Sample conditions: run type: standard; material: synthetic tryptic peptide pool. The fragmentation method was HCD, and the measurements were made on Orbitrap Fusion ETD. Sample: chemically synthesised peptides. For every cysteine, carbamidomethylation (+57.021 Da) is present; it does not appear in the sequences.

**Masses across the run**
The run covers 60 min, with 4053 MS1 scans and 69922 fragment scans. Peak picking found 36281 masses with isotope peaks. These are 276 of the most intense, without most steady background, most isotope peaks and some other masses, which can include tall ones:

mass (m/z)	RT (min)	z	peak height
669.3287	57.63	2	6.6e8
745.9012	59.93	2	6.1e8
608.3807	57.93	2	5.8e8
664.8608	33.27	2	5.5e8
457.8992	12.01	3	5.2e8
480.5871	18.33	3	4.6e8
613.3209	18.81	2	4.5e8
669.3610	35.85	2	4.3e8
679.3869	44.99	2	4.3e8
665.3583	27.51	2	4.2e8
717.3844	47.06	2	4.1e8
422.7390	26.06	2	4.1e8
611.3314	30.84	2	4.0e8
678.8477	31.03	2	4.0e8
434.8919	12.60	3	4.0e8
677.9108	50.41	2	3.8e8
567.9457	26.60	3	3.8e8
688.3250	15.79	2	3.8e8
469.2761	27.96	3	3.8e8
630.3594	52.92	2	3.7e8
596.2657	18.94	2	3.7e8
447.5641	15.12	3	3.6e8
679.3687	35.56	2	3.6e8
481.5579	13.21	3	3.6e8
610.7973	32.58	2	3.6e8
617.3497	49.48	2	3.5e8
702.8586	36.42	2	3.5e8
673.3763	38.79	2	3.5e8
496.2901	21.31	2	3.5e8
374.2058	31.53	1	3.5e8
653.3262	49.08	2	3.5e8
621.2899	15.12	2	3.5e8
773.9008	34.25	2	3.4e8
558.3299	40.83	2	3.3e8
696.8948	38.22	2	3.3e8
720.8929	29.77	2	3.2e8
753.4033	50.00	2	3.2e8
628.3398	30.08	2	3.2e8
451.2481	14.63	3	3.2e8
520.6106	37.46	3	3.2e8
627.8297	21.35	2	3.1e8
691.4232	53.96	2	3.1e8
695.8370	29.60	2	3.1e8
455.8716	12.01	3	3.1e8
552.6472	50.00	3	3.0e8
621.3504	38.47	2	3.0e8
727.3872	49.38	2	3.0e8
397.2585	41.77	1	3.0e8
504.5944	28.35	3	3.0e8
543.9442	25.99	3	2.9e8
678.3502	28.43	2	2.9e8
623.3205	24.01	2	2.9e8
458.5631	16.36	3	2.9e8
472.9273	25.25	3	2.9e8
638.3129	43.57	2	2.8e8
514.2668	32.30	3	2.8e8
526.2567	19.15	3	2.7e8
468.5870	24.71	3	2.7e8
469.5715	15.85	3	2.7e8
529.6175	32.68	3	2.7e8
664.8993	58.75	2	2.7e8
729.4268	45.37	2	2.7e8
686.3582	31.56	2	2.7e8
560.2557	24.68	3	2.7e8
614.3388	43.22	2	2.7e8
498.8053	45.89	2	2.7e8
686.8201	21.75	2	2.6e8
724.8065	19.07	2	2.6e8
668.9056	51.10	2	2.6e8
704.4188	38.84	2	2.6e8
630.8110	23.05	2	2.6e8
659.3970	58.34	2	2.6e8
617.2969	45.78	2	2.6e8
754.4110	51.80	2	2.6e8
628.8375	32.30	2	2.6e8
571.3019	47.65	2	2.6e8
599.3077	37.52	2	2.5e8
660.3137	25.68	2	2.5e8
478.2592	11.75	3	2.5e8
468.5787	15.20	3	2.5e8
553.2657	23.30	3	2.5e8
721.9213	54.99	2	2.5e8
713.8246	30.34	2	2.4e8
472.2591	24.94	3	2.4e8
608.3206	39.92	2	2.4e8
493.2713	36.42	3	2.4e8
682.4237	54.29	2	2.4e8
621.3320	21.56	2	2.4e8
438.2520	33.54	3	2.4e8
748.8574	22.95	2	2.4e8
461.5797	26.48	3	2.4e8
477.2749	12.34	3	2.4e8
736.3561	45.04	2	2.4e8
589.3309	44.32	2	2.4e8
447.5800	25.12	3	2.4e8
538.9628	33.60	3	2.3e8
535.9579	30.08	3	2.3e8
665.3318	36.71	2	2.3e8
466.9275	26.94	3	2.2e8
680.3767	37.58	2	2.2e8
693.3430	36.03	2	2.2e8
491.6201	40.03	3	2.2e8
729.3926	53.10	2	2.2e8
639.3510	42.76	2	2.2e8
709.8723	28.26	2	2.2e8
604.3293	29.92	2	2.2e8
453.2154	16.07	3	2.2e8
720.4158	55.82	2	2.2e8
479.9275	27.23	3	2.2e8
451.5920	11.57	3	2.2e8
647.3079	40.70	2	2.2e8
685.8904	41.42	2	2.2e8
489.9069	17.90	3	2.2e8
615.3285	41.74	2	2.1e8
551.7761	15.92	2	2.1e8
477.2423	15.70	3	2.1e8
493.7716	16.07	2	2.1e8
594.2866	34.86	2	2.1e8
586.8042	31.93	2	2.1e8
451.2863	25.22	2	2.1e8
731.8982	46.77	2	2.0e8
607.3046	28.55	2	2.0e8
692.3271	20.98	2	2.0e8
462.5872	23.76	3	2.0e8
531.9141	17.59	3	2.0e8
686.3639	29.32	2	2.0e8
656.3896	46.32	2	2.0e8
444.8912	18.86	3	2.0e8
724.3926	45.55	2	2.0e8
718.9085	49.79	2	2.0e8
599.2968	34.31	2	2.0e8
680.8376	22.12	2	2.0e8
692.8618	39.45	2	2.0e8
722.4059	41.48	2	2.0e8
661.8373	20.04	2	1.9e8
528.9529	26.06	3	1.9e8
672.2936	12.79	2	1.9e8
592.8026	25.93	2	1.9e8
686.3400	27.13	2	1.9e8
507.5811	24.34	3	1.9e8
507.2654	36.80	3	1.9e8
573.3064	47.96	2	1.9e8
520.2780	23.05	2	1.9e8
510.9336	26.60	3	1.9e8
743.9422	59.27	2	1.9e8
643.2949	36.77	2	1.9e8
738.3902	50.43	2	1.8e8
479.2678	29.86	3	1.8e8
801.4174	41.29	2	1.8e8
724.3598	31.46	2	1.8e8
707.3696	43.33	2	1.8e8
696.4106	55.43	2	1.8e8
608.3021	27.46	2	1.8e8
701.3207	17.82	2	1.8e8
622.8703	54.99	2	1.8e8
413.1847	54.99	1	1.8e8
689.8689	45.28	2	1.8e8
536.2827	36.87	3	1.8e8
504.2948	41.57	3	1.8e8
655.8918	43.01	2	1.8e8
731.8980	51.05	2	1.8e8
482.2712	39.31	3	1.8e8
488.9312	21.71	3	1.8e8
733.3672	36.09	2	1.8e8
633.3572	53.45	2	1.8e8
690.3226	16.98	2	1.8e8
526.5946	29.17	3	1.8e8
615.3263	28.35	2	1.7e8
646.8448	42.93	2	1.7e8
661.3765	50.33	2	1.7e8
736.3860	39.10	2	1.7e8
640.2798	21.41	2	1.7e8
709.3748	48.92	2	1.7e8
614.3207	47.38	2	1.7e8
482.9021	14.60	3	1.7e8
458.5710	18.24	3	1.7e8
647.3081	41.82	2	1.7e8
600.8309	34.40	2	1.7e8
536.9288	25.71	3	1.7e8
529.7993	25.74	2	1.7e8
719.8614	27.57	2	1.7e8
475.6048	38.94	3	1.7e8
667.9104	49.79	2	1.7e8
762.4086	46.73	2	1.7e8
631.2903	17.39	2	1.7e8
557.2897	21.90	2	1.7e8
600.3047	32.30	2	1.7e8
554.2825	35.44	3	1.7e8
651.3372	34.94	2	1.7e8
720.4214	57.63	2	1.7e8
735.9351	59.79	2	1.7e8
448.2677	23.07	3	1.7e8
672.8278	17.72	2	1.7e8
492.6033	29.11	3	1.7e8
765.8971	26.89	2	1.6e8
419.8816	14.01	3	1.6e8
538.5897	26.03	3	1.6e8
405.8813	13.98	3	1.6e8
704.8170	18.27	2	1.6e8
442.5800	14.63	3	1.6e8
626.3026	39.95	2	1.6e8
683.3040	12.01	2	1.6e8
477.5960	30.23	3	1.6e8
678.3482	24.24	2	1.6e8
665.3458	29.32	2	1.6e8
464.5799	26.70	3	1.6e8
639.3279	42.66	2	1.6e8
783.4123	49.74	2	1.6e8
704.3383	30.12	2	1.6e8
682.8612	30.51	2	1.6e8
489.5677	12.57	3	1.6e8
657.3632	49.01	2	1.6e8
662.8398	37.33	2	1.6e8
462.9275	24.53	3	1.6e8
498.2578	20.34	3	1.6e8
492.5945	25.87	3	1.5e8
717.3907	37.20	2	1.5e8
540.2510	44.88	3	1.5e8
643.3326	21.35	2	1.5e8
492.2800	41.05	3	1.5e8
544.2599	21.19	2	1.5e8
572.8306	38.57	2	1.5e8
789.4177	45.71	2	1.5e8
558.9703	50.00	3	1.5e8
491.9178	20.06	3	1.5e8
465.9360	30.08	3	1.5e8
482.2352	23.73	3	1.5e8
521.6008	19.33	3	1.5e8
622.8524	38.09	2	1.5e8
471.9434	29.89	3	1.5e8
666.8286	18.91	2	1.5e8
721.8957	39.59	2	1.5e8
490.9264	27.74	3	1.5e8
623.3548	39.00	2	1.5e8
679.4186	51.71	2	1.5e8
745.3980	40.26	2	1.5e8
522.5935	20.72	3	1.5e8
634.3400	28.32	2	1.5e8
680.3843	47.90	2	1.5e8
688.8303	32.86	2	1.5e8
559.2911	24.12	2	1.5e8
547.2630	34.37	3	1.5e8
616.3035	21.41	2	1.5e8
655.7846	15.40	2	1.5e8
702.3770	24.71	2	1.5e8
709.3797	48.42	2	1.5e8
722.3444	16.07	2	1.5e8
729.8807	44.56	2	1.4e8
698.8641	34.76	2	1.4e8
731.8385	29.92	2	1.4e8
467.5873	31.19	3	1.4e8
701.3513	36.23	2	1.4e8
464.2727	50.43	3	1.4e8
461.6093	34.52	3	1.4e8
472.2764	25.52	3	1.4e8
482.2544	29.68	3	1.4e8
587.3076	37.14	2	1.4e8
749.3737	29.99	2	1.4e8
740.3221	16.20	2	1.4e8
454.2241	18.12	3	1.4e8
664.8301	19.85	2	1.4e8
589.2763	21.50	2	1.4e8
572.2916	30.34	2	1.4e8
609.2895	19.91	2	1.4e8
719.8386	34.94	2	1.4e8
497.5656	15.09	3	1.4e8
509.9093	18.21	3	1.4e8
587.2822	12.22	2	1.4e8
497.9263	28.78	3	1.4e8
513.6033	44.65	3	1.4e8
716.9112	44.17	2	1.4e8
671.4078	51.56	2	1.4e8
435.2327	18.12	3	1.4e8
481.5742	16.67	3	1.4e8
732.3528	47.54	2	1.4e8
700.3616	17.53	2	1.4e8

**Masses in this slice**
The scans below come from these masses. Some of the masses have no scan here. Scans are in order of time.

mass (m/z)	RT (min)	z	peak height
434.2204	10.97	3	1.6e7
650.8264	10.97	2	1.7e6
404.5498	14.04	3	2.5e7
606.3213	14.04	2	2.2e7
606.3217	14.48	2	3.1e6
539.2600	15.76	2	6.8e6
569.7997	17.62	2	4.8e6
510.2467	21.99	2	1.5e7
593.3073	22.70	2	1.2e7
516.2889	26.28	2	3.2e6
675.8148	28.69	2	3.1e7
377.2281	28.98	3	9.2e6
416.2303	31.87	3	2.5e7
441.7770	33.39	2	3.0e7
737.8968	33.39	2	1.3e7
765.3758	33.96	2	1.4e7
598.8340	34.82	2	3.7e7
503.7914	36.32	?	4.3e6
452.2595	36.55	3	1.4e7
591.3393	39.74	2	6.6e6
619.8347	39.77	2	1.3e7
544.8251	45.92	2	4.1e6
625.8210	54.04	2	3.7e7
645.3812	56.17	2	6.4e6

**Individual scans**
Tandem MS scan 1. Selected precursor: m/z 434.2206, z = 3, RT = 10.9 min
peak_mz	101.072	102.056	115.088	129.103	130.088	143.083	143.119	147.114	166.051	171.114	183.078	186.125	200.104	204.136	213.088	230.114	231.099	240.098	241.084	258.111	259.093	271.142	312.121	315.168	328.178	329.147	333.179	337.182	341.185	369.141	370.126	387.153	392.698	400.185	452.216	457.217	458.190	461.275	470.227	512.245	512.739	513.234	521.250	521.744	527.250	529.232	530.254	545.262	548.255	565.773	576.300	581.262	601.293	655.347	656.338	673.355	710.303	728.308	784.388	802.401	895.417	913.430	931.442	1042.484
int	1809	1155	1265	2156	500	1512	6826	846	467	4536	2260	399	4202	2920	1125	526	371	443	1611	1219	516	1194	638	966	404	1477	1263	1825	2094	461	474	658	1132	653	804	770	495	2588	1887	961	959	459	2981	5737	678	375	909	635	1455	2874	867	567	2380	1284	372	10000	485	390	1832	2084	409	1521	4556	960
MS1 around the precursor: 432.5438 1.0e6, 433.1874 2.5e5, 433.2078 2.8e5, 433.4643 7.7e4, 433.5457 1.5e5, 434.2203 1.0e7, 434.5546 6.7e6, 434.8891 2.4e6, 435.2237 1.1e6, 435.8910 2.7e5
Leading candidate: VAAQEEPDKEGK
Confidence: 0.99
Fragment matches: 147.11 = y(1) | 204.14 = y(2) | 333.18 = y(3) | 461.28 = y(4) | 576.30 = y(5) | 673.36 = y(6) | 337.18 = y(6)++ | 802.40 = y(7) | 931.44 = y(8) | 530.25 = y(9)++ | 565.77 = y(10)++ | 601.29 = y(11)++ | 171.11 = b(2) | 129.10 = y(1)-H2O | 130.09 = y(1)-NH3 | 186.13 = y(2)-H2O | 315.17 = y(3)-H2O | 655.35 = y(6)-H2O | 328.18 = y(6)-H2O++ | 784.39 = y(7)-H2O | 392.70 = y(7)-H2O++ | 913.43 = y(8)-H2O | 457.22 = y(8)-H2O++ | 1042.48 = y(9)-NH3 | 521.25 = y(9)-H2O++ | 521.74 = y(9)-NH3++ | 143.12 = a(2) | 115.09 = internal AA-CO | 143.08 = internal AA | 200.10 = internal AQ | 213.09 = internal PD | 230.11 = internal QE-CO | 231.10 = internal EE-CO | 240.10 = internal QE-H2O | 241.08 = internal EE-H2O | 258.11 = internal QE | 259.09 = internal EE | 271.14 = internal AAQ | 329.15 = internal AQE | 341.19 = internal PDK | 369.14 = internal QEE-H2O | 387.15 = internal QEE | 400.19 = internal AAQE | 458.19 = internal AQEE | 470.23 = internal EPDK | 527.25 = internal PDKEG | 101.07 = Q immonium | 102.06 = E immonium

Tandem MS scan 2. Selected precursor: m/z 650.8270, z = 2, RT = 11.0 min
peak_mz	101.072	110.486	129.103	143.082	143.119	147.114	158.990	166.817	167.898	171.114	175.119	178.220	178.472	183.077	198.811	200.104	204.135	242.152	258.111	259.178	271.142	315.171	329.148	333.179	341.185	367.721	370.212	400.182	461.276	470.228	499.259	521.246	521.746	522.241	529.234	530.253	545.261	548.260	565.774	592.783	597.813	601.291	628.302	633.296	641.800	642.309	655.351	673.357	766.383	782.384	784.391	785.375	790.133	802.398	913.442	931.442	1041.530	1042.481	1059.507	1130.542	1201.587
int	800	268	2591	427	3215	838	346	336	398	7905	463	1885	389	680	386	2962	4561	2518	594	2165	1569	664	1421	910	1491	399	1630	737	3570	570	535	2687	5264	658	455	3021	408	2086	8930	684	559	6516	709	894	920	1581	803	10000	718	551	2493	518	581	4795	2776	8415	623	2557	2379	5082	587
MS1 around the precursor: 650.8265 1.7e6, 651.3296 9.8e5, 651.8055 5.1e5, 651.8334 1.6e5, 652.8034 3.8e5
Same neutral mass as scan 1, in a different charge state and at about the same time. The peaks in common include that scan's y(3), y(4), y(6), y(7), y(8), y(9)++, y(10)++ and y(11)++.
Leading candidate: VAAQEEPDKEGK
Confidence: 0.99
Fragment matches: 147.11 = y(1) | 204.14 = y(2) | 333.18 = y(3) | 461.28 = y(4) | 673.36 = y(6) | 802.40 = y(7) | 931.44 = y(8) | 1059.51 = y(9) | 530.25 = y(9)++ | 1130.54 = y(10) | 565.77 = y(10)++ | 1201.59 = y(11) | 601.29 = y(11)++ | 171.11 = b(2) | 242.15 = b(3) | 370.21 = b(4) | 499.26 = b(5) | 628.30 = b(6) | 129.10 = y(1)-H2O | 315.17 = y(3)-H2O | 655.35 = y(6)-H2O | 784.39 = y(7)-H2O | 785.38 = y(7)-NH3 | 913.44 = y(8)-H2O | 1042.48 = y(9)-NH3 | 521.25 = y(9)-H2O++ | 521.75 = y(9)-NH3++ | 592.78 = y(11)-NH3++ | 143.12 = a(2) | 642.31 = parent-NH3++ | 143.08 = internal AA | 200.10 = internal AQ | 258.11 = internal QE | 271.14 = internal AAQ | 329.15 = internal AQE | 341.19 = internal PDK | 400.18 = internal AAQE | 470.23 = internal EPDK | 101.07 = Q immonium | 522.24 = y(9)-NH3++ isotope

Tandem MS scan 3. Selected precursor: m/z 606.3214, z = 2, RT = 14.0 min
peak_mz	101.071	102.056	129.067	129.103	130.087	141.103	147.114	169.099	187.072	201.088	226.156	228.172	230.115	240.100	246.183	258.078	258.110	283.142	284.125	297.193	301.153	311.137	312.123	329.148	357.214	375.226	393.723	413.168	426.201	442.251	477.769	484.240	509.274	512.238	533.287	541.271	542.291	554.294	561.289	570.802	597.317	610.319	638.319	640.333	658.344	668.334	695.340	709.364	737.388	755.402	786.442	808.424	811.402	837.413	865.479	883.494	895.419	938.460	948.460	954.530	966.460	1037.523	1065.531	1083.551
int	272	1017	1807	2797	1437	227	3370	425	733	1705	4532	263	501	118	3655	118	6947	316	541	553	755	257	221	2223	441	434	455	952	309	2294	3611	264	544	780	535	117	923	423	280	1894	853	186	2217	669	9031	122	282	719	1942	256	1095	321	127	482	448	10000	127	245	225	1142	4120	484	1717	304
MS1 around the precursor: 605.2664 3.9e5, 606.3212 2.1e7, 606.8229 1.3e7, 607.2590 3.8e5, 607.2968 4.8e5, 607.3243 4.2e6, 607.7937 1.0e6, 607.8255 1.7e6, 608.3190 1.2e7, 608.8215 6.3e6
Leading candidate: AGEAPKPGEEVK
Confidence: 0.99
Fragment matches: 147.11 = y(1) | 246.18 = y(2) | 375.23 = y(3) | 561.29 = y(5) | 658.34 = y(6) | 786.44 = y(7) | 393.72 = y(7)++ | 883.49 = y(8) | 442.25 = y(8)++ | 954.53 = y(9) | 477.77 = y(9)++ | 542.29 = y(10)++ | 570.80 = y(11)++ | 129.07 = b(2) | 258.11 = b(3) | 329.15 = b(4) | 426.20 = b(5) | 554.29 = b(6) | 837.41 = b(9) | 966.46 = b(10) | 1065.53 = b(11) | 129.10 = y(1)-H2O | 130.09 = y(1)-NH3 | 228.17 = y(2)-H2O | 357.21 = y(3)-H2O | 640.33 = y(6)-H2O | 865.48 = y(8)-H2O | 533.29 = y(10)-H2O++ | 240.10 = b(3)-H2O | 311.14 = b(4)-H2O | 101.07 = a(2) | 230.12 = a(3) | 301.15 = a(4) | 938.46 = a(10) | 1037.52 = a(11) | 597.32 = parent-H2O++ | 141.10 = internal AP-CO | 169.10 = internal AP | 187.07 = internal GE | 201.09 = internal EA | 226.16 = internal PK | 284.13 = internal PGE | 297.19 = internal APK | 413.17 = internal PGEE | 509.27 = internal PKPGE | 512.24 = internal PGEEV | 638.32 = internal PKPGEE | 102.06 = E immonium

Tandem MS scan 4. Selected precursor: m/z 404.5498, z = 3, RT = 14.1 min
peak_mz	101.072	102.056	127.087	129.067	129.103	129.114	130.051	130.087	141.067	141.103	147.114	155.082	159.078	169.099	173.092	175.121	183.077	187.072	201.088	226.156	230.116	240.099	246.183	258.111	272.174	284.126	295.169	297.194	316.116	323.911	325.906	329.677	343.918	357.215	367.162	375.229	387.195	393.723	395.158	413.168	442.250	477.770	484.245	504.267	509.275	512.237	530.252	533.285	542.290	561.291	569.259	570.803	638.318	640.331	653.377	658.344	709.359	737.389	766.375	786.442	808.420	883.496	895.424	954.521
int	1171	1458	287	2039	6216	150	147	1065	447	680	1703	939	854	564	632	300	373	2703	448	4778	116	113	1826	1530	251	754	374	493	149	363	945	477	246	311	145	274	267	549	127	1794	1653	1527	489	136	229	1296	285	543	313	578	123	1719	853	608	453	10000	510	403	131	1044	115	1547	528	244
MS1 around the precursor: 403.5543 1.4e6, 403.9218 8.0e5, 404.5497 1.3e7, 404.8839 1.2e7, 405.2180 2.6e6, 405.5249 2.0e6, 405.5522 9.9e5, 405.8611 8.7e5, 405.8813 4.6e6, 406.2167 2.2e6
Same neutral mass as scan 3, in a different charge state and at about the same time. Shared peaks include scan 3's y(7), y(7)++, y(8), y(8)++, y(9), y(9)++, y(10)++ and y(11)++.
Leading candidate: AGEAPKPGEEVK
Confidence: 0.99
Fragment matches: 147.11 = y(1) | 246.18 = y(2) | 375.23 = y(3) | 504.27 = y(4) | 561.29 = y(5) | 658.34 = y(6) | 329.68 = y(6)++ | 786.44 = y(7) | 393.72 = y(7)++ | 883.50 = y(8) | 442.25 = y(8)++ | 954.52 = y(9) | 477.77 = y(9)++ | 542.29 = y(10)++ | 570.80 = y(11)++ | 129.07 = b(2) | 258.11 = b(3) | 129.10 = y(1)-H2O | 130.09 = y(1)-NH3 | 357.22 = y(3)-H2O | 640.33 = y(6)-H2O | 240.10 = b(3)-H2O | 101.07 = a(2) | 230.12 = a(3) | 127.09 = internal PG-CO | 141.10 = internal AP-CO | 155.08 = internal PG | 159.08 = internal GE-CO | 169.10 = internal AP | 173.09 = internal EA-CO | 183.08 = internal EA-H2O | 187.07 = internal GE | 201.09 = internal EA | 226.16 = internal PK | 284.13 = internal PGE | 297.19 = internal APK | 316.12 = internal GEE | 413.17 = internal PGEE | 509.28 = internal PKPGE | 512.24 = internal PGEEV | 638.32 = internal PKPGEE | 102.06 = E immonium

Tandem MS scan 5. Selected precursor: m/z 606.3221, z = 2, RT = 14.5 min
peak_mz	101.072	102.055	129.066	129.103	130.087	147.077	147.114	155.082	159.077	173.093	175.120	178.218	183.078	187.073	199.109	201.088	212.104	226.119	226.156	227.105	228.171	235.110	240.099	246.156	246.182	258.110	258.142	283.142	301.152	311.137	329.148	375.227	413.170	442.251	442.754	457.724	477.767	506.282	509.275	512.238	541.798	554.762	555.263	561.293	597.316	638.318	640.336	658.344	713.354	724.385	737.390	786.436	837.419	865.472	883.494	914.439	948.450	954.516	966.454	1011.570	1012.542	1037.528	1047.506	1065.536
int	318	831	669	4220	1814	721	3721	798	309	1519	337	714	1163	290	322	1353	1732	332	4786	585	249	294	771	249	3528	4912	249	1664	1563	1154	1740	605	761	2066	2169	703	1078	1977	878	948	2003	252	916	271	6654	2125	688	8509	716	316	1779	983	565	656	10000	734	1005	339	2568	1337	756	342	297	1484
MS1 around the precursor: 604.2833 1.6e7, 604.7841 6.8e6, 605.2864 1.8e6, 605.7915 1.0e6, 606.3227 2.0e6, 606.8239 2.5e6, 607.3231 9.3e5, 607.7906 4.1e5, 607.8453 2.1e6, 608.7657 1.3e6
Same precursor as scan 3 and at about the same time. The peaks in common include scan 3's y(2), y(3), y(5), y(6), y(7), y(8), y(8)++ and y(9)++.
Leading candidate: AGEAPKPGEEVK
Confidence: 0.99
Fragment matches: 147.11 = y(1) | 246.18 = y(2) | 375.23 = y(3) | 561.29 = y(5) | 658.34 = y(6) | 786.44 = y(7) | 883.49 = y(8) | 442.25 = y(8)++ | 477.77 = y(9)++ | 129.07 = b(2) | 258.11 = b(3) | 329.15 = b(4) | 837.42 = b(9) | 966.45 = b(10) | 1065.54 = b(11) | 129.10 = y(1)-H2O | 130.09 = y(1)-NH3 | 228.17 = y(2)-H2O | 640.34 = y(6)-H2O | 865.47 = y(8)-H2O | 240.10 = b(3)-H2O | 311.14 = b(4)-H2O | 948.45 = b(10)-H2O | 1047.51 = b(11)-H2O | 101.07 = a(2) | 301.15 = a(4) | 1037.53 = a(11) | 597.32 = parent-H2O++ | 155.08 = internal PG | 159.08 = internal GE-CO | 173.09 = internal EA-CO | 183.08 = internal EA-H2O | 187.07 = internal GE | 201.09 = internal EA | 226.16 = internal PK | 413.17 = internal PGEE | 509.28 = internal PKPGE | 512.24 = internal PGEEV | 638.32 = internal PKPGEE | 102.06 = E immonium | 442.75 = y(8)++ isotope

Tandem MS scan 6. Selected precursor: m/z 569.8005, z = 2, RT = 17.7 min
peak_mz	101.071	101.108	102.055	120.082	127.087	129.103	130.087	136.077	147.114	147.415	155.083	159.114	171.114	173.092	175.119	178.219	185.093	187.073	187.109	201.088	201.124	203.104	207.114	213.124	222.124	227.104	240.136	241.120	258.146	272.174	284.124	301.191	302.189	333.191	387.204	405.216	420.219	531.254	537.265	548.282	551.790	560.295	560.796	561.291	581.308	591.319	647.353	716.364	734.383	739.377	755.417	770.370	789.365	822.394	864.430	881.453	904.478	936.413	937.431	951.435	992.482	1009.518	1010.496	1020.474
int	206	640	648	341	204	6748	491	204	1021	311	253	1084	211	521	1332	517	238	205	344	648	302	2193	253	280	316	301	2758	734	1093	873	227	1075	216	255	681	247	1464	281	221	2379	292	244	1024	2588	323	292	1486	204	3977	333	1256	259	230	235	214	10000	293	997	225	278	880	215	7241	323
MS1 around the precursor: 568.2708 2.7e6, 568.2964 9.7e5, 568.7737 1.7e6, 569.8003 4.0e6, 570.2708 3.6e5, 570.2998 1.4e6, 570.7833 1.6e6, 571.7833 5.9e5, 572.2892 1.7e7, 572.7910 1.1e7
Leading candidate: KEFSVQSSAR
Confidence: 0.99
Fragment matches: 175.12 = y(1) | 333.19 = y(3) | 420.22 = y(4) | 548.28 = y(5) | 647.35 = y(6) | 734.38 = y(7) | 881.45 = y(8) | 1010.50 = y(9) | 258.15 = b(2) | 405.22 = b(3) | 591.32 = b(5) | 531.25 = y(5)-NH3 | 864.43 = y(8)-NH3 | 992.48 = y(9)-H2O | 240.14 = b(2)-H2O | 241.12 = b(2)-NH3 | 387.20 = b(3)-H2O | 101.11 = a(1) | 560.80 = parent-H2O++ | 561.29 = parent-NH3++ | 159.11 = internal SV-CO | 187.11 = internal SV | 101.07 = Q immonium | 102.06 = E immonium | 120.08 = F immonium

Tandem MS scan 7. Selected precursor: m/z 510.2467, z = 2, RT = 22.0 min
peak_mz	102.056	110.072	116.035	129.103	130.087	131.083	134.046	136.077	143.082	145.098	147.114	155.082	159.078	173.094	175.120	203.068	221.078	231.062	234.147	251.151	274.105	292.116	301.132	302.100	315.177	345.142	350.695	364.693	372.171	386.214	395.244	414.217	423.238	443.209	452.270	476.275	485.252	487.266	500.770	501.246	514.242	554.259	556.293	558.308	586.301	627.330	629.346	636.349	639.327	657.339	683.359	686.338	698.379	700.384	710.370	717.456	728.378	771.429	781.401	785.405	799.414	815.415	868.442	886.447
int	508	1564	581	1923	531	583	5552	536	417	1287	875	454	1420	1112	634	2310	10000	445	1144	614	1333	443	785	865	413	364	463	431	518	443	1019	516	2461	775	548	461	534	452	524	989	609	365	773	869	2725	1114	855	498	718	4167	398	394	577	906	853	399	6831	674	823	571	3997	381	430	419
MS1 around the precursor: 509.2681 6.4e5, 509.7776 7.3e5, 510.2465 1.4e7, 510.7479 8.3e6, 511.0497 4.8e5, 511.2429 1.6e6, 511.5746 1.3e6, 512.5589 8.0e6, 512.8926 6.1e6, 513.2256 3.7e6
Leading candidate: TALHYAAASD
Confidence: 0.99
Fragment matches: 134.05 = y(1) | 221.08 = y(2) | 292.12 = y(3) | 173.09 = b(2) | 423.24 = b(4) | 586.30 = b(5) | 657.34 = b(6) | 728.38 = b(7) | 364.69 = b(7)++ | 799.41 = b(8) | 886.45 = b(9) | 116.04 = y(1)-H2O | 203.07 = y(2)-H2O | 274.11 = y(3)-H2O | 345.14 = y(4)-H2O | 155.08 = b(2)-H2O | 639.33 = b(6)-H2O | 710.37 = b(7)-H2O | 781.40 = b(8)-H2O | 868.44 = b(9)-H2O | 145.10 = a(2) | 395.24 = a(4) | 558.31 = a(5) | 629.35 = a(6) | 700.38 = a(7) | 771.43 = a(8) | 501.25 = parent-H2O++ | 131.08 = internal AS-CO | 143.08 = internal AA | 159.08 = internal AS | 251.15 = internal LH | 301.13 = internal HY | 372.17 = internal HYA | 414.22 = internal LHY | 443.21 = internal HYAA | 485.25 = internal ALHY | 110.07 = H immonium | 136.08 = Y immonium

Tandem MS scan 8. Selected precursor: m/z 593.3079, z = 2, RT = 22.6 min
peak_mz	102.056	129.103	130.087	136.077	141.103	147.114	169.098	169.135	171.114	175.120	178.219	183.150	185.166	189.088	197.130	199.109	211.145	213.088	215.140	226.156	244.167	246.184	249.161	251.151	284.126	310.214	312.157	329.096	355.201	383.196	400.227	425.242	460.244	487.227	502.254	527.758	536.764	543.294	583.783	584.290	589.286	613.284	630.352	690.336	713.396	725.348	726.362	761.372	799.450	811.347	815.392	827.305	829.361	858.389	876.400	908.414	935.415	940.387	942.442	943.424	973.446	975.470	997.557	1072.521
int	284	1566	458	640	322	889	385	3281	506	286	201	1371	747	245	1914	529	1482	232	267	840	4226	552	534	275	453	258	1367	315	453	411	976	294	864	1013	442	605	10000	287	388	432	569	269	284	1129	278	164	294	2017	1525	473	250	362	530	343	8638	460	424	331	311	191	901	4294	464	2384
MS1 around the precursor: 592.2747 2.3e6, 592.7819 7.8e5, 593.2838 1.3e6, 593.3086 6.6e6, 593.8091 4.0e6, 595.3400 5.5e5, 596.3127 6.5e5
Leading candidate: IPVDATESEPK
Confidence: 0.99
Fragment matches: 147.11 = y(1) | 244.17 = y(2) | 460.24 = y(4) | 589.29 = y(5) | 690.34 = y(6) | 761.37 = y(7) | 876.40 = y(8) | 975.47 = y(9) | 1072.52 = y(10) | 536.76 = y(10)++ | 211.15 = b(2) | 310.21 = b(3) | 425.24 = b(4) | 942.44 = b(9) | 129.10 = y(1)-H2O | 130.09 = y(1)-NH3 | 226.16 = y(2)-H2O | 355.20 = y(3)-H2O | 858.39 = y(8)-H2O | 527.76 = y(10)-H2O++ | 183.15 = a(2) | 169.14 = internal PV-CO | 197.13 = internal PV | 312.16 = internal PVD | 383.20 = internal PVDA | 613.28 = internal PVDATE | 102.06 = E immonium

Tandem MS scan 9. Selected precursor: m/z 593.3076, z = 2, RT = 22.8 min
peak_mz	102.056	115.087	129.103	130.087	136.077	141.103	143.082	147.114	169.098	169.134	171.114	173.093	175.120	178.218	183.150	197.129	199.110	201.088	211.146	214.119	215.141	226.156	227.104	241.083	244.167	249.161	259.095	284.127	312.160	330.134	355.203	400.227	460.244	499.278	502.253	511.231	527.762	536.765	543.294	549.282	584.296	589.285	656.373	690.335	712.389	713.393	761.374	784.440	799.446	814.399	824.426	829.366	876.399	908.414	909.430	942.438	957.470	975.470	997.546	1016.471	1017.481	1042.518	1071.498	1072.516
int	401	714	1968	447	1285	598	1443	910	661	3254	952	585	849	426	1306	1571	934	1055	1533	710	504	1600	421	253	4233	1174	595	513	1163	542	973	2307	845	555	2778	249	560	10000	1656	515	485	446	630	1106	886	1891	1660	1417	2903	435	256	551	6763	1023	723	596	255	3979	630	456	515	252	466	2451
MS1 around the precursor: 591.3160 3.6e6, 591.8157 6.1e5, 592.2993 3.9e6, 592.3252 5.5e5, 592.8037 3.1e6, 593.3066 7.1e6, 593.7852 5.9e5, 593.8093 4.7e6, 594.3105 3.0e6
Same precursor as scan 8 and at about the same time. The peaks in common include that scan's y(4), y(5), y(6), y(7), y(8), y(9), y(10) and y(10)++.
Leading candidate: IPVDATESEPK
Confidence: 0.99
Fragment matches: 147.11 = y(1) | 244.17 = y(2) | 460.24 = y(4) | 589.29 = y(5) | 690.34 = y(6) | 761.37 = y(7) | 876.40 = y(8) | 975.47 = y(9) | 1072.52 = y(10) | 536.77 = y(10)++ | 211.15 = b(2) | 942.44 = b(9) | 129.10 = y(1)-H2O | 130.09 = y(1)-NH3 | 226.16 = y(2)-H2O | 355.20 = y(3)-H2O | 527.76 = y(10)-H2O++ | 183.15 = a(2) | 584.30 = parent-H2O++ | 169.13 = internal PV-CO | 173.09 = internal AT | 197.13 = internal PV | 199.11 = internal EP-CO | 227.10 = internal EP | 312.16 = internal PVD | 102.06 = E immonium

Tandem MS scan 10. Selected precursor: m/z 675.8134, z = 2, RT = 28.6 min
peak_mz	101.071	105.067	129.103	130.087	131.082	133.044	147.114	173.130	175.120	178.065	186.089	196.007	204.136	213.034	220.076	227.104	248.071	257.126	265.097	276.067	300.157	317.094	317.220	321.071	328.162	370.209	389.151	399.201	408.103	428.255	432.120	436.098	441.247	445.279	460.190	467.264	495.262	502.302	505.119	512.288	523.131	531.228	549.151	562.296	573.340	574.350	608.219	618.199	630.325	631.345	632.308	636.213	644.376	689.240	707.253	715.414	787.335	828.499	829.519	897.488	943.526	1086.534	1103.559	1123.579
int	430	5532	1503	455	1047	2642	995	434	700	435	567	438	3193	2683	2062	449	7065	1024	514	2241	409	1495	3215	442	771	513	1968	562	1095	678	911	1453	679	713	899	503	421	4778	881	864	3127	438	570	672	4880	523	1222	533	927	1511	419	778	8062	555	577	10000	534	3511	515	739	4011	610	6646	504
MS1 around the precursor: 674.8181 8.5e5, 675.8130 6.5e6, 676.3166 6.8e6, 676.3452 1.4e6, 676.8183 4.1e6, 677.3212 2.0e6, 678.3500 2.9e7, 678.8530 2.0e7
Leading candidate: SCCDLAAAGQLGK
Confidence: 0.99
Fragment matches: 147.11 = y(1) | 204.14 = y(2) | 317.22 = y(3) | 445.28 = y(4) | 502.30 = y(5) | 573.34 = y(6) | 644.38 = y(7) | 715.41 = y(8) | 828.50 = y(9) | 943.53 = y(10) | 1103.56 = y(11) | 248.07 = b(2) | 408.10 = b(3) | 523.13 = b(4) | 636.21 = b(5) | 707.25 = b(6) | 129.10 = y(1)-H2O | 130.09 = y(1)-NH3 | 428.26 = y(4)-NH3 | 1086.53 = y(11)-NH3 | 505.12 = b(4)-H2O | 618.20 = b(5)-H2O | 689.24 = b(6)-H2O | 220.08 = a(2) | 608.22 = a(5) | 186.09 = internal GQ | 257.13 = internal AGQ | 276.07 = internal CD | 300.16 = internal DLA | 321.07 = internal CC | 328.16 = internal AAGQ | 370.21 = internal AGQL | 389.15 = internal CDL | 436.10 = internal CCD | 460.19 = internal CDLA | 101.07 = Q immonium | 133.04 = C(cam) immonium | 574.35 = y(6) isotope

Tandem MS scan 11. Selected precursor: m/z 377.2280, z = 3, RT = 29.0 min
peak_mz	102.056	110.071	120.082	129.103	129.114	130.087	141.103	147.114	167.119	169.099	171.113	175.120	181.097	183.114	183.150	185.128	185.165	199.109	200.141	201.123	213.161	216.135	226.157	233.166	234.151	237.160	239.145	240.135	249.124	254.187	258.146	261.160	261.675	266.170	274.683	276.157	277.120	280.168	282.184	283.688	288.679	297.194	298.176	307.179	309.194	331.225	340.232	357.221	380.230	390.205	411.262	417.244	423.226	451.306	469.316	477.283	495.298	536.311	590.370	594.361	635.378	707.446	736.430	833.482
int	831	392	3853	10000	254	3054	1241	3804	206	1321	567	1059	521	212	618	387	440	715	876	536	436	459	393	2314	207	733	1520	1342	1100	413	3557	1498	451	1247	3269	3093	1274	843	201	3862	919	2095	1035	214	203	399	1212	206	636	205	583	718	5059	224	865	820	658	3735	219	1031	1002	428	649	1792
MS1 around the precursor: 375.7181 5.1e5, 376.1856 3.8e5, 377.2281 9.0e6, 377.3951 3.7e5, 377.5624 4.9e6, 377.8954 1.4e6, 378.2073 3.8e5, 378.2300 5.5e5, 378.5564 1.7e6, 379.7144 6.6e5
Leading candidate: PAKPTVLFEK
Confidence: 0.99
Fragment matches: 147.11 = y(1) | 276.16 = y(2) | 423.23 = y(3) | 536.31 = y(4) | 635.38 = y(5) | 736.43 = y(6) | 833.48 = y(7) | 417.24 = y(7)++ | 169.10 = b(2) | 297.19 = b(3) | 495.30 = b(5) | 594.36 = b(6) | 707.45 = b(7) | 129.10 = y(1)-H2O | 130.09 = y(1)-NH3 | 258.15 = y(2)-H2O | 280.17 = b(3)-NH3 | 477.28 = b(5)-H2O | 239.15 = b(5)-H2O++ | 288.68 = b(6)-H2O++ | 141.10 = a(2) | 171.11 = internal PT-CO | 181.10 = internal PT-H2O | 183.11 = internal TV-H2O | 185.17 = internal VL-CO | 199.11 = internal PT | 200.14 = internal AK | 201.12 = internal TV | 213.16 = internal VL | 226.16 = internal KP | 233.17 = internal LF-CO | 249.12 = internal FE-CO | 261.16 = internal LF | 277.12 = internal FE | 298.18 = internal PTV | 390.21 = internal LFE | 411.26 = internal PTVL | 102.06 = E immonium | 120.08 = F immonium

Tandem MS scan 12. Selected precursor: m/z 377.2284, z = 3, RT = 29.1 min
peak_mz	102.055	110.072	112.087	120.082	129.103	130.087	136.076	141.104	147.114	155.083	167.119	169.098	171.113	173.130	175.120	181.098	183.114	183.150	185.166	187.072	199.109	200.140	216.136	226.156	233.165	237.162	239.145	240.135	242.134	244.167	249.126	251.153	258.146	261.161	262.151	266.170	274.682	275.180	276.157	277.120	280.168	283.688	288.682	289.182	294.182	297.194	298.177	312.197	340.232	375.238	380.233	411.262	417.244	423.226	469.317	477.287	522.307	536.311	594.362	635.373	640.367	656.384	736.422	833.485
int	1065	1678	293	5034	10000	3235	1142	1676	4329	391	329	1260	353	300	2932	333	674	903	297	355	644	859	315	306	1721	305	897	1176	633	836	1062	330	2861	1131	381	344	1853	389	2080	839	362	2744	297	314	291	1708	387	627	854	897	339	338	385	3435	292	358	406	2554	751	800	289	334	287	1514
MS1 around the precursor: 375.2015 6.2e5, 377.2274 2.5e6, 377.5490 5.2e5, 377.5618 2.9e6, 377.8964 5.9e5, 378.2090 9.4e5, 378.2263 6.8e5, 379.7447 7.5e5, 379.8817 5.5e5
The same precursor as scan 11 and at about the same time. Recurring here: that scan's b(6), y(1), y(2), y(3), y(4), y(6), y(7) and y(7)++.
Leading candidate: PAKPTVLFEK
Confidence: 0.99
Fragment matches: 147.11 = y(1) | 276.16 = y(2) | 423.23 = y(3) | 536.31 = y(4) | 736.42 = y(6) | 833.49 = y(7) | 417.24 = y(7)++ | 169.10 = b(2) | 297.19 = b(3) | 594.36 = b(6) | 129.10 = y(1)-H2O | 130.09 = y(1)-NH3 | 258.15 = y(2)-H2O | 280.17 = b(3)-NH3 | 477.29 = b(5)-H2O | 239.15 = b(5)-H2O++ | 288.68 = b(6)-H2O++ | 141.10 = a(2) | 171.11 = internal PT-CO | 181.10 = internal PT-H2O | 199.11 = internal PT | 200.14 = internal AK | 226.16 = internal KP | 233.17 = internal LF-CO | 249.13 = internal FE-CO | 261.16 = internal LF | 277.12 = internal FE | 298.18 = internal PTV | 411.26 = internal PTVL | 102.06 = E immonium | 120.08 = F immonium

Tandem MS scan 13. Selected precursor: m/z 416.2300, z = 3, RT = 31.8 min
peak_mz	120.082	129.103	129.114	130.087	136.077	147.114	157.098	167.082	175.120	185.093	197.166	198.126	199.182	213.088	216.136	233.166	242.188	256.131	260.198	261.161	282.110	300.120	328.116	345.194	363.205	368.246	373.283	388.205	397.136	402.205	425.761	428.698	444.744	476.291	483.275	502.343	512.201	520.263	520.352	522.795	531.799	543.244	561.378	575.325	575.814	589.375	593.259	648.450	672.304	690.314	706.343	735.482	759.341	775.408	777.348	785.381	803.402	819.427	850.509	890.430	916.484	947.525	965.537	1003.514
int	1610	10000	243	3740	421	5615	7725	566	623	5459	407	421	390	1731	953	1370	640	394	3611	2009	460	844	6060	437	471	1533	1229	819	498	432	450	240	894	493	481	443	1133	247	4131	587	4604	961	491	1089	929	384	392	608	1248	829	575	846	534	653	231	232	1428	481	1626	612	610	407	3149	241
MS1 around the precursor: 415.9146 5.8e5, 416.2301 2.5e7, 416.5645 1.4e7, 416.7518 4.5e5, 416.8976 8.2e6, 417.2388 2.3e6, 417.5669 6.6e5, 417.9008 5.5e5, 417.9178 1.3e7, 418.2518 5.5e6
Leading candidate: PSPDDSKFLLK
Confidence: 0.99
Fragment matches: 147.11 = y(1) | 260.20 = y(2) | 373.28 = y(3) | 520.35 = y(4) | 648.45 = y(5) | 735.48 = y(6) | 368.25 = y(6)++ | 850.51 = y(7) | 425.76 = y(7)++ | 965.54 = y(8) | 483.28 = y(8)++ | 531.80 = y(9)++ | 185.09 = b(2) | 512.20 = b(5) | 129.10 = y(1)-H2O | 130.09 = y(1)-NH3 | 242.19 = y(2)-H2O | 502.34 = y(4)-H2O | 947.53 = y(8)-H2O | 522.80 = y(9)-H2O++ | 167.08 = b(2)-H2O | 428.70 = b(8)-H2O++ | 157.10 = a(2) | 198.13 = internal SK-H2O | 213.09 = internal PD | 216.14 = internal SK | 233.17 = internal FL-CO | 261.16 = internal FL | 282.11 = internal SPD-H2O | 300.12 = internal SPD | 328.12 = internal PDD | 345.19 = internal SKF-H2O | 363.21 = internal SKF | 476.29 = internal SKFL | 543.24 = internal PDDSK | 690.31 = internal PDDSKF | 120.08 = F immonium

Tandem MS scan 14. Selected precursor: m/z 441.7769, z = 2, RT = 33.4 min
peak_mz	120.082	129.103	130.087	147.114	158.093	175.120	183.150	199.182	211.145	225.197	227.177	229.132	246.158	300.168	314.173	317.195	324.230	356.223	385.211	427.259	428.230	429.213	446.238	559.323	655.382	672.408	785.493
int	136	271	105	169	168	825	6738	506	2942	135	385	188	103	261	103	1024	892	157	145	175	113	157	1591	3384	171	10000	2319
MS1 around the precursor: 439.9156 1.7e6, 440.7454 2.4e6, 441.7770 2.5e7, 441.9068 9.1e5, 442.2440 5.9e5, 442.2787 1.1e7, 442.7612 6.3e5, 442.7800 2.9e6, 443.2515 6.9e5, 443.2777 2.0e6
Leading candidate: PILIEAAR
Confidence: 0.99
Fragment matches: 175.12 = y(1) | 246.16 = y(2) | 317.20 = y(3) | 446.24 = y(4) | 559.32 = y(5) | 672.41 = y(6) | 785.49 = y(7) | 211.15 = b(2) | 324.23 = b(3) | 158.09 = y(1)-NH3 | 229.13 = y(2)-NH3 | 300.17 = y(3)-NH3 | 428.23 = y(4)-H2O | 429.21 = y(4)-NH3 | 655.38 = y(6)-NH3 | 183.15 = a(2) | 199.18 = internal IL-CO | 227.18 = internal IL | 314.17 = internal IEA | 356.22 = internal LIE | 385.21 = internal IEAA | 427.26 = internal LIEA

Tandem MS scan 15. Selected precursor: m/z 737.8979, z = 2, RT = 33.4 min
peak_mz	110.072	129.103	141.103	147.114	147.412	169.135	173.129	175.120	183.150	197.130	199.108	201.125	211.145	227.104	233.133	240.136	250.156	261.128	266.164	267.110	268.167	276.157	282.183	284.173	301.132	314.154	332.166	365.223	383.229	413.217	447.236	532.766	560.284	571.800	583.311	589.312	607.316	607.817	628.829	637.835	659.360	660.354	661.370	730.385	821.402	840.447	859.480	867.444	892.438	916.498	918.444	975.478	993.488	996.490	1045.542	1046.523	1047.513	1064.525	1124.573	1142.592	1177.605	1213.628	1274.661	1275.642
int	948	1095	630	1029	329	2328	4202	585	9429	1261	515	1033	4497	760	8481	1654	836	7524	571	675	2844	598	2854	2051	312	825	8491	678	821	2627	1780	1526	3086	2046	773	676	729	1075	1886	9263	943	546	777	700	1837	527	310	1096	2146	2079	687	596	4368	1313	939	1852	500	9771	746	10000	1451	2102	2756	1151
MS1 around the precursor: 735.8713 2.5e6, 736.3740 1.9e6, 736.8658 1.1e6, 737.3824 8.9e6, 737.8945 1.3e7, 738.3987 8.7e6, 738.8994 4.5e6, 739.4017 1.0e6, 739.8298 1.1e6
Leading candidate: SIPIATACTIYHK
Confidence: 0.99
Fragment matches: 147.11 = y(1) | 284.17 = y(2) | 447.24 = y(3) | 661.37 = y(5) | 821.40 = y(6) | 892.44 = y(7) | 993.49 = y(8) | 1064.53 = y(9) | 532.77 = y(9)++ | 1177.61 = y(10) | 589.31 = y(10)++ | 1274.66 = y(11) | 637.84 = y(11)++ | 201.13 = b(2) | 129.10 = y(1)-H2O | 266.16 = y(2)-H2O | 975.48 = y(8)-H2O | 1046.52 = y(9)-H2O | 628.83 = y(11)-H2O++ | 173.13 = a(2) | 282.18 = internal PIA | 383.23 = internal PIAT | 110.07 = H immonium | 1047.51 = y(9)-H2O isotope
Another precursor seems to contribute: M[+15.9949]IAPEGSLVFHEK (2+), giving 261.13 = b(2) | 276.16 = y(2) | 332.17 = b(3) | 413.22 = y(3) | 560.28 = y(4) | 659.36 = y(5) | 859.48 = y(7) | 916.50 = y(8) | 1045.54 = y(9) | 1142.59 = y(10) | 1213.63 = y(11)

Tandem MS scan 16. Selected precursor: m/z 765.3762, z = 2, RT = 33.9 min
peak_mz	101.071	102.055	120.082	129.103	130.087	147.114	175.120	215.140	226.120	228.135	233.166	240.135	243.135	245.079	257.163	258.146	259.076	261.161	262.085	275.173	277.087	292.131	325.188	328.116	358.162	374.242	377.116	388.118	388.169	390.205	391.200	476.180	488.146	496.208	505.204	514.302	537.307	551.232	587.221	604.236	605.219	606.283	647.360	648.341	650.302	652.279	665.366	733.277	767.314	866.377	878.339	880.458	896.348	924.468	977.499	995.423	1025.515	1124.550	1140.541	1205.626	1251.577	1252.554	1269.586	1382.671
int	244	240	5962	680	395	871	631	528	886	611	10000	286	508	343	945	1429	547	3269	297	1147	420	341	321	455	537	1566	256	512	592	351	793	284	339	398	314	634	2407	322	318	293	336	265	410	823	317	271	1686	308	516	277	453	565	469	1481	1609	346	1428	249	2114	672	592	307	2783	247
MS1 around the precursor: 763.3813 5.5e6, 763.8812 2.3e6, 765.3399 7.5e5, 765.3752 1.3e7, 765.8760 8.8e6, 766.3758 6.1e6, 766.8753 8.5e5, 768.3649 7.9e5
Leading candidate: FLEDTCVQYVQK
Confidence: 0.99
Fragment matches: 147.11 = y(1) | 275.17 = y(2) | 374.24 = y(3) | 537.31 = y(4) | 665.37 = y(5) | 924.47 = y(7) | 1025.52 = y(8) | 1140.54 = y(9) | 1269.59 = y(10) | 1382.67 = y(11) | 261.16 = b(2) | 390.21 = b(3) | 606.28 = b(5) | 129.10 = y(1)-H2O | 130.09 = y(1)-NH3 | 257.16 = y(2)-H2O | 258.15 = y(2)-NH3 | 648.34 = y(5)-NH3 | 1251.58 = y(10)-H2O | 1252.55 = y(10)-NH3 | 233.17 = a(2) | 215.14 = internal LE-CO | 228.14 = internal VQ | 243.14 = internal LE | 245.08 = internal ED | 262.09 = internal TC | 292.13 = internal QY | 358.16 = internal LED | 377.12 = internal DTC | 388.17 = internal CVQ | 391.20 = internal VQY | 476.18 = internal DTCV | 551.23 = internal CVQY | 101.07 = Q immonium | 102.06 = E immonium | 120.08 = F immonium

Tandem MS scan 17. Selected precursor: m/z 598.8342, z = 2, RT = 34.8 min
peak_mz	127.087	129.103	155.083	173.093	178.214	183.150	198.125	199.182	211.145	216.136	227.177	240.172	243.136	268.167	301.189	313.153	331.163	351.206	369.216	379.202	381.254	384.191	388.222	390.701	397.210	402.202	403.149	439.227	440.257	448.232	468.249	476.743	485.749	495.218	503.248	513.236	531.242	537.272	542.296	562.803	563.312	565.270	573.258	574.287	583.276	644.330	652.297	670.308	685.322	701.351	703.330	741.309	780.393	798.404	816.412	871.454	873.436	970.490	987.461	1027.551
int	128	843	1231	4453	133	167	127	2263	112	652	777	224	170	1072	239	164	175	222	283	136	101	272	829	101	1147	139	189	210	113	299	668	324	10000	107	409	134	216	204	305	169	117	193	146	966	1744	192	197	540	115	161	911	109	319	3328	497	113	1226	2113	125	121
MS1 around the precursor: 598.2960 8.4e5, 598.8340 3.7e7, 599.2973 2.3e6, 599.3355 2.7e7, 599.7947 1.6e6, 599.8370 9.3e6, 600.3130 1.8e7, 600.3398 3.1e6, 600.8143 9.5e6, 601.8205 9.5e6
Leading candidate: LLPGLEADSKPG
Confidence: 0.99
Fragment matches: 173.09 = y(2) | 301.19 = y(3) | 388.22 = y(4) | 503.25 = y(5) | 574.29 = y(6) | 703.33 = y(7) | 816.41 = y(8) | 873.44 = y(9) | 970.49 = y(10) | 485.75 = y(10)++ | 542.30 = y(11)++ | 227.18 = b(2) | 381.25 = b(4) | 155.08 = y(2)-H2O | 685.32 = y(7)-H2O | 798.40 = y(8)-H2O | 476.74 = y(10)-H2O++ | 199.18 = a(2) | 183.15 = internal LP-CO | 198.13 = internal SK-H2O | 211.15 = internal LP | 216.14 = internal SK | 243.14 = internal LE | 268.17 = internal LPG | 313.15 = internal DSK-H2O | 331.16 = internal DSK | 397.21 = internal PGLE | 402.20 = internal ADSK | 403.15 = internal EADS | 468.25 = internal PGLEA | 583.28 = internal PGLEAD

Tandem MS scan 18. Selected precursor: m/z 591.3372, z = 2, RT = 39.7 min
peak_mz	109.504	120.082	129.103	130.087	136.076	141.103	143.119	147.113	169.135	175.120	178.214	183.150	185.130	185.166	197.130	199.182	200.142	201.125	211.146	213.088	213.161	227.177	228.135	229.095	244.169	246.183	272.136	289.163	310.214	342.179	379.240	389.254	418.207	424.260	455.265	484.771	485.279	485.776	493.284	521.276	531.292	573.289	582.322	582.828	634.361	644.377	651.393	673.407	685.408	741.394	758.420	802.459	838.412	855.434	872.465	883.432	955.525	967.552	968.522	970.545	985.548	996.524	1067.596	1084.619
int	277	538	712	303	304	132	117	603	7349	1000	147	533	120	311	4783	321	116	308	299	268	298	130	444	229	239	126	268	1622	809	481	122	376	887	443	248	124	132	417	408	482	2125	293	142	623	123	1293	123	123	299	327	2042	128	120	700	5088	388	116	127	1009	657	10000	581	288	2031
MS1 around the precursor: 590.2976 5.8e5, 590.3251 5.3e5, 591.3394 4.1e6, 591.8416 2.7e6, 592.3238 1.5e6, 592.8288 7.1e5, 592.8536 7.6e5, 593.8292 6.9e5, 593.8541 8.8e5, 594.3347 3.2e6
Leading candidate: PVLNNLLENR
Confidence: 0.99
Fragment matches: 175.12 = y(1) | 289.16 = y(2) | 418.21 = y(3) | 531.29 = y(4) | 644.38 = y(5) | 758.42 = y(6) | 872.47 = y(7) | 985.55 = y(8) | 1084.62 = y(9) | 197.13 = b(2) | 310.21 = b(3) | 424.26 = b(4) | 651.39 = b(6) | 272.14 = y(2)-NH3 | 741.39 = y(6)-NH3 | 855.43 = y(7)-NH3 | 968.52 = y(8)-NH3 | 1067.60 = y(9)-NH3 | 521.28 = b(5)-NH3 | 634.36 = b(6)-NH3 | 169.14 = a(2) | 582.83 = parent-NH3++ | 185.17 = internal VL-CO | 199.18 = internal LL-CO | 200.14 = internal LN-CO | 213.16 = internal VL | 227.18 = internal LL | 228.14 = internal LN | 229.10 = internal NN | 342.18 = internal LNN | 455.27 = internal LNNL

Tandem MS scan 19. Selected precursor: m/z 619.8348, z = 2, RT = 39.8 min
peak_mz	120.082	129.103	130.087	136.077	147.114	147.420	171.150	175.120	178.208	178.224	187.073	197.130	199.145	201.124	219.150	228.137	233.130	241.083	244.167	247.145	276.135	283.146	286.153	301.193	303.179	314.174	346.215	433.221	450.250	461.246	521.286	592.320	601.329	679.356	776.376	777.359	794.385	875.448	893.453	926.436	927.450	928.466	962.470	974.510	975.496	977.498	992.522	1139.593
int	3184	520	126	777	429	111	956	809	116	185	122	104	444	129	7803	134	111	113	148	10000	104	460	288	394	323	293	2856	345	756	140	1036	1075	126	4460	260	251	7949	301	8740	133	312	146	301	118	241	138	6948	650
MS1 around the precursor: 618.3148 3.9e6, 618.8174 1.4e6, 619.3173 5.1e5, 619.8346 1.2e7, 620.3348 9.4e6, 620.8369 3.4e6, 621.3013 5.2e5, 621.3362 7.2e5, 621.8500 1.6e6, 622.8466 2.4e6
Leading candidate: VFVVDSAAFQR
Confidence: 0.99
Fragment matches: 175.12 = y(1) | 303.18 = y(2) | 450.25 = y(3) | 521.29 = y(4) | 592.32 = y(5) | 679.36 = y(6) | 794.39 = y(7) | 893.45 = y(8) | 992.52 = y(9) | 1139.59 = y(10) | 247.15 = b(2) | 346.22 = b(3) | 286.15 = y(2)-NH3 | 433.22 = y(3)-NH3 | 776.38 = y(7)-H2O | 777.36 = y(7)-NH3 | 875.45 = y(8)-H2O | 974.51 = y(9)-H2O | 975.50 = y(9)-NH3 | 219.15 = a(2) | 171.15 = internal VV-CO | 199.15 = internal VV | 276.14 = internal FQ | 314.17 = internal VVD | 461.25 = internal FVVD | 120.08 = F immonium

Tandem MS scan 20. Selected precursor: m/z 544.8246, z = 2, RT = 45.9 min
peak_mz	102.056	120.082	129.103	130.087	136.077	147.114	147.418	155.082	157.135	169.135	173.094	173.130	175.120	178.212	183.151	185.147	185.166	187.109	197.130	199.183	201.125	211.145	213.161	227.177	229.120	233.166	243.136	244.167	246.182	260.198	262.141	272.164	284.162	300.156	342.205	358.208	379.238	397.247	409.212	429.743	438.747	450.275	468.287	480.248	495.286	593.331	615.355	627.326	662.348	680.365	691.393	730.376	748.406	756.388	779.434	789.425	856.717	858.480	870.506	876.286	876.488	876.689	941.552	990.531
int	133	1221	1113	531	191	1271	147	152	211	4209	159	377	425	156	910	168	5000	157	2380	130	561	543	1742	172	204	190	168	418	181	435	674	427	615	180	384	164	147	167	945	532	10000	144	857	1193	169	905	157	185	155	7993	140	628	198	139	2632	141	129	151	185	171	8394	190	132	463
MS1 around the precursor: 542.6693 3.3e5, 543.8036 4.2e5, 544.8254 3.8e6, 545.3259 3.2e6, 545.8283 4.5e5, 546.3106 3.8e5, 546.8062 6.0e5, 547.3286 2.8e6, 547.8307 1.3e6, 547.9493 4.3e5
Leading candidate: VLPVSLAFDK
Confidence: 0.99
Fragment matches: 147.11 = y(1) | 262.14 = y(2) | 409.21 = y(3) | 480.25 = y(4) | 593.33 = y(5) | 680.37 = y(6) | 779.43 = y(7) | 876.49 = y(8) | 438.75 = y(8)++ | 495.29 = y(9)++ | 213.16 = b(2) | 129.10 = y(1)-H2O | 130.09 = y(1)-NH3 | 662.35 = y(6)-H2O | 858.48 = y(8)-H2O | 429.74 = y(8)-H2O++ | 185.17 = a(2) | 169.14 = internal PV-CO | 173.13 = internal SL-CO | 183.15 = internal LP-CO | 187.11 = internal VS | 197.13 = internal PV | 201.13 = internal SL | 211.15 = internal LP | 272.16 = internal SLA | 284.16 = internal PVS | 397.25 = internal LPVS | 468.29 = internal PVSLA | 615.36 = internal PVSLAF | 120.08 = F immonium

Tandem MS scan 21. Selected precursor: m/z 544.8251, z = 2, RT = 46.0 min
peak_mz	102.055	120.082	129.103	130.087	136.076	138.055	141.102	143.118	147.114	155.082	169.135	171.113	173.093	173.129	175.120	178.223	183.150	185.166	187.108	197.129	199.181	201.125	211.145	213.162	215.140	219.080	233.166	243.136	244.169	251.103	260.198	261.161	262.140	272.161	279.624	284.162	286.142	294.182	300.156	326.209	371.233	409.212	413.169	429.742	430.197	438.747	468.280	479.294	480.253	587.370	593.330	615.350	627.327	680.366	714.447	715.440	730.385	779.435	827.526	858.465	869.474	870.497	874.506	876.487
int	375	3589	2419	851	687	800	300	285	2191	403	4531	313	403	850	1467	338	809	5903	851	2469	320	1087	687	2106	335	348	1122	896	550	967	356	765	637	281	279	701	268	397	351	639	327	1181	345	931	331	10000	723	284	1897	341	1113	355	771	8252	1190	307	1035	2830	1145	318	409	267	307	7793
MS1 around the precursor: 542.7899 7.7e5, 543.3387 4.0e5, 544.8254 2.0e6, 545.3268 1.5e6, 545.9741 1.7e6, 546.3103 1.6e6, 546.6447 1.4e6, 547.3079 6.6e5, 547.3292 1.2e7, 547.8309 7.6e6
Same precursor as scan 20 and at about the same time. Shared peaks include that scan's y(2), y(3), y(4), y(5), y(6), y(7), y(8) and y(8)++.
Leading candidate: VLPVSLAFDK
Confidence: 0.99
Fragment matches: 147.11 = y(1) | 262.14 = y(2) | 409.21 = y(3) | 480.25 = y(4) | 593.33 = y(5) | 680.37 = y(6) | 779.44 = y(7) | 876.49 = y(8) | 438.75 = y(8)++ | 213.16 = b(2) | 129.10 = y(1)-H2O | 130.09 = y(1)-NH3 | 429.74 = y(8)-H2O++ | 185.17 = a(2) | 169.14 = internal PV-CO | 173.13 = internal SL-CO | 183.15 = internal LP-CO | 187.11 = internal VS | 197.13 = internal PV | 201.13 = internal SL | 211.15 = internal LP | 272.16 = internal SLA | 284.16 = internal PVS | 371.23 = internal VSLA | 468.28 = internal PVSLA | 615.35 = internal PVSLAF | 120.08 = F immonium

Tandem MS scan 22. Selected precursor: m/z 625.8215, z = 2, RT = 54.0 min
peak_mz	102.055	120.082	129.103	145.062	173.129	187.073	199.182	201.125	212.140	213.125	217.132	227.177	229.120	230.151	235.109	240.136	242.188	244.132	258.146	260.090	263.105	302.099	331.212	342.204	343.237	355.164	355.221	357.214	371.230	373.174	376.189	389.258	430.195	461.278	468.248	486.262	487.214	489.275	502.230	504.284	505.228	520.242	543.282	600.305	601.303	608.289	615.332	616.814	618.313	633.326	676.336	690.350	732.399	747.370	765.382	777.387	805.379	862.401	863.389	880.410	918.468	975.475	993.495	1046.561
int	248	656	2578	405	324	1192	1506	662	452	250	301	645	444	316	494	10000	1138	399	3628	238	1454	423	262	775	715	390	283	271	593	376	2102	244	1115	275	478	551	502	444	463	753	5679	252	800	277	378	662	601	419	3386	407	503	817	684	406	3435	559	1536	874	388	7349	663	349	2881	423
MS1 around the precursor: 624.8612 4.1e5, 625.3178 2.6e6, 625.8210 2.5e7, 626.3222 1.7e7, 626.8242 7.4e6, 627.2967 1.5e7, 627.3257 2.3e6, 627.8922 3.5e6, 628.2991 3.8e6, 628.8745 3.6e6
Leading candidate: GSLLDFLKDGEG
Confidence: 0.99
Fragment matches: 505.23 = y(5) | 618.31 = y(6) | 765.38 = y(7) | 880.41 = y(8) | 993.50 = y(9) | 145.06 = b(2) | 258.15 = b(3) | 371.23 = b(4) | 486.26 = b(5) | 633.33 = b(6) | 1046.56 = b(10) | 187.07 = y(2)-H2O | 487.21 = y(5)-H2O | 600.31 = y(6)-H2O | 747.37 = y(7)-H2O | 862.40 = y(8)-H2O | 863.39 = y(8)-NH3 | 975.48 = y(9)-H2O | 240.14 = b(3)-H2O | 468.25 = b(5)-H2O | 230.15 = a(3) | 343.24 = a(4) | 616.81 = parent-H2O++ | 173.13 = internal SL-CO | 199.18 = internal LL-CO | 201.13 = internal SL | 227.18 = internal LL | 229.12 = internal LD | 235.11 = internal DF-CO | 242.19 = internal LK | 244.13 = internal KD | 263.11 = internal DF | 302.10 = internal DGE | 342.20 = internal LLD | 357.21 = internal LKD | 376.19 = internal LDF | 389.26 = internal FLK | 430.20 = internal KDGE | 489.28 = internal LLDF | 504.28 = internal DFLK | 102.06 = E immonium | 120.08 = F immonium

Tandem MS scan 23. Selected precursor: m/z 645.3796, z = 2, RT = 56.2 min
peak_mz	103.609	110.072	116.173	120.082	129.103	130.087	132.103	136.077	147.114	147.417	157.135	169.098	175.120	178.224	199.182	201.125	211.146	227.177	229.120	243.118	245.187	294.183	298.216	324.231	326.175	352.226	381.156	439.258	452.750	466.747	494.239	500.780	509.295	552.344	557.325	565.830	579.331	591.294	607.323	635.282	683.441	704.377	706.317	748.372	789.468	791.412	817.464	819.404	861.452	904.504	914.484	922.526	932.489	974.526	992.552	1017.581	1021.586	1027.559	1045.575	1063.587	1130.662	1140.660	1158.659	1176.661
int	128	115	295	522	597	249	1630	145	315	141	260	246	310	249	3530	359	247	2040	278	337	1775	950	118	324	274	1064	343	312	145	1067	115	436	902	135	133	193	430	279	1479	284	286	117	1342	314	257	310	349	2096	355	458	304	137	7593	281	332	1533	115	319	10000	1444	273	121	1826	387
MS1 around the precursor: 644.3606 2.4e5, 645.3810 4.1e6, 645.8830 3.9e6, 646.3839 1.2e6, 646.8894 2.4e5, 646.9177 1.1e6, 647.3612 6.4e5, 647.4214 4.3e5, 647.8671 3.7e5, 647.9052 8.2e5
Leading candidate: LLAGDHPIDLLL
Confidence: 0.99
Fragment matches: 132.10 = y(1) | 245.19 = y(2) | 683.44 = y(6) | 992.55 = y(9) | 1063.59 = y(10) | 1176.66 = y(11) | 227.18 = b(2) | 298.22 = b(3) | 607.32 = b(6) | 704.38 = b(7) | 817.46 = b(8) | 932.49 = b(9) | 466.75 = b(9)++ | 1045.58 = b(10) | 1158.66 = b(11) | 914.48 = b(9)-H2O | 1027.56 = b(10)-H2O | 199.18 = a(2) | 579.33 = a(6) | 789.47 = a(8) | 904.50 = a(9) | 1017.58 = a(10) | 1130.66 = a(11) | 201.13 = internal ID-CO | 211.15 = internal PI | 229.12 = internal ID | 326.18 = internal PID | 381.16 = internal AGDH | 439.26 = internal PIDL | 552.34 = internal PIDLL | 110.07 = H immonium

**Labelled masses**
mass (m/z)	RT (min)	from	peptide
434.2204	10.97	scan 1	VAAQEEPDKEGK
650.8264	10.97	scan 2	VAAQEEPDKEGK
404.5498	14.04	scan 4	AGEAPKPGEEVK
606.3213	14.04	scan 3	AGEAPKPGEEVK
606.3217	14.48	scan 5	AGEAPKPGEEVK
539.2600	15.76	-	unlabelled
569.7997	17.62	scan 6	KEFSVQSSAR
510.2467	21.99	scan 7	TALHYAAASD
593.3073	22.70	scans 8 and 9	IPVDATESEPK
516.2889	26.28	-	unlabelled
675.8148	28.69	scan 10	SCCDLAAAGQLGK
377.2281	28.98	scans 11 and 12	PAKPTVLFEK
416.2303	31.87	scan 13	PSPDDSKFLLK
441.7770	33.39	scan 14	PILIEAAR
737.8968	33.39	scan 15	SIPIATACTIYHK
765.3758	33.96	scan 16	FLEDTCVQYVQK
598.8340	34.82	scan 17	LLPGLEADSKPG
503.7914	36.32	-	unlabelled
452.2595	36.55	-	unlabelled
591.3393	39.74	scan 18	PVLNNLLENR
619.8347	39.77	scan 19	VFVVDSAAFQR
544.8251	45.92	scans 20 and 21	VLPVSLAFDK
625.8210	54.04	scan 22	GSLLDFLKDGEG
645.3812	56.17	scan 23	LLAGDHPIDLLL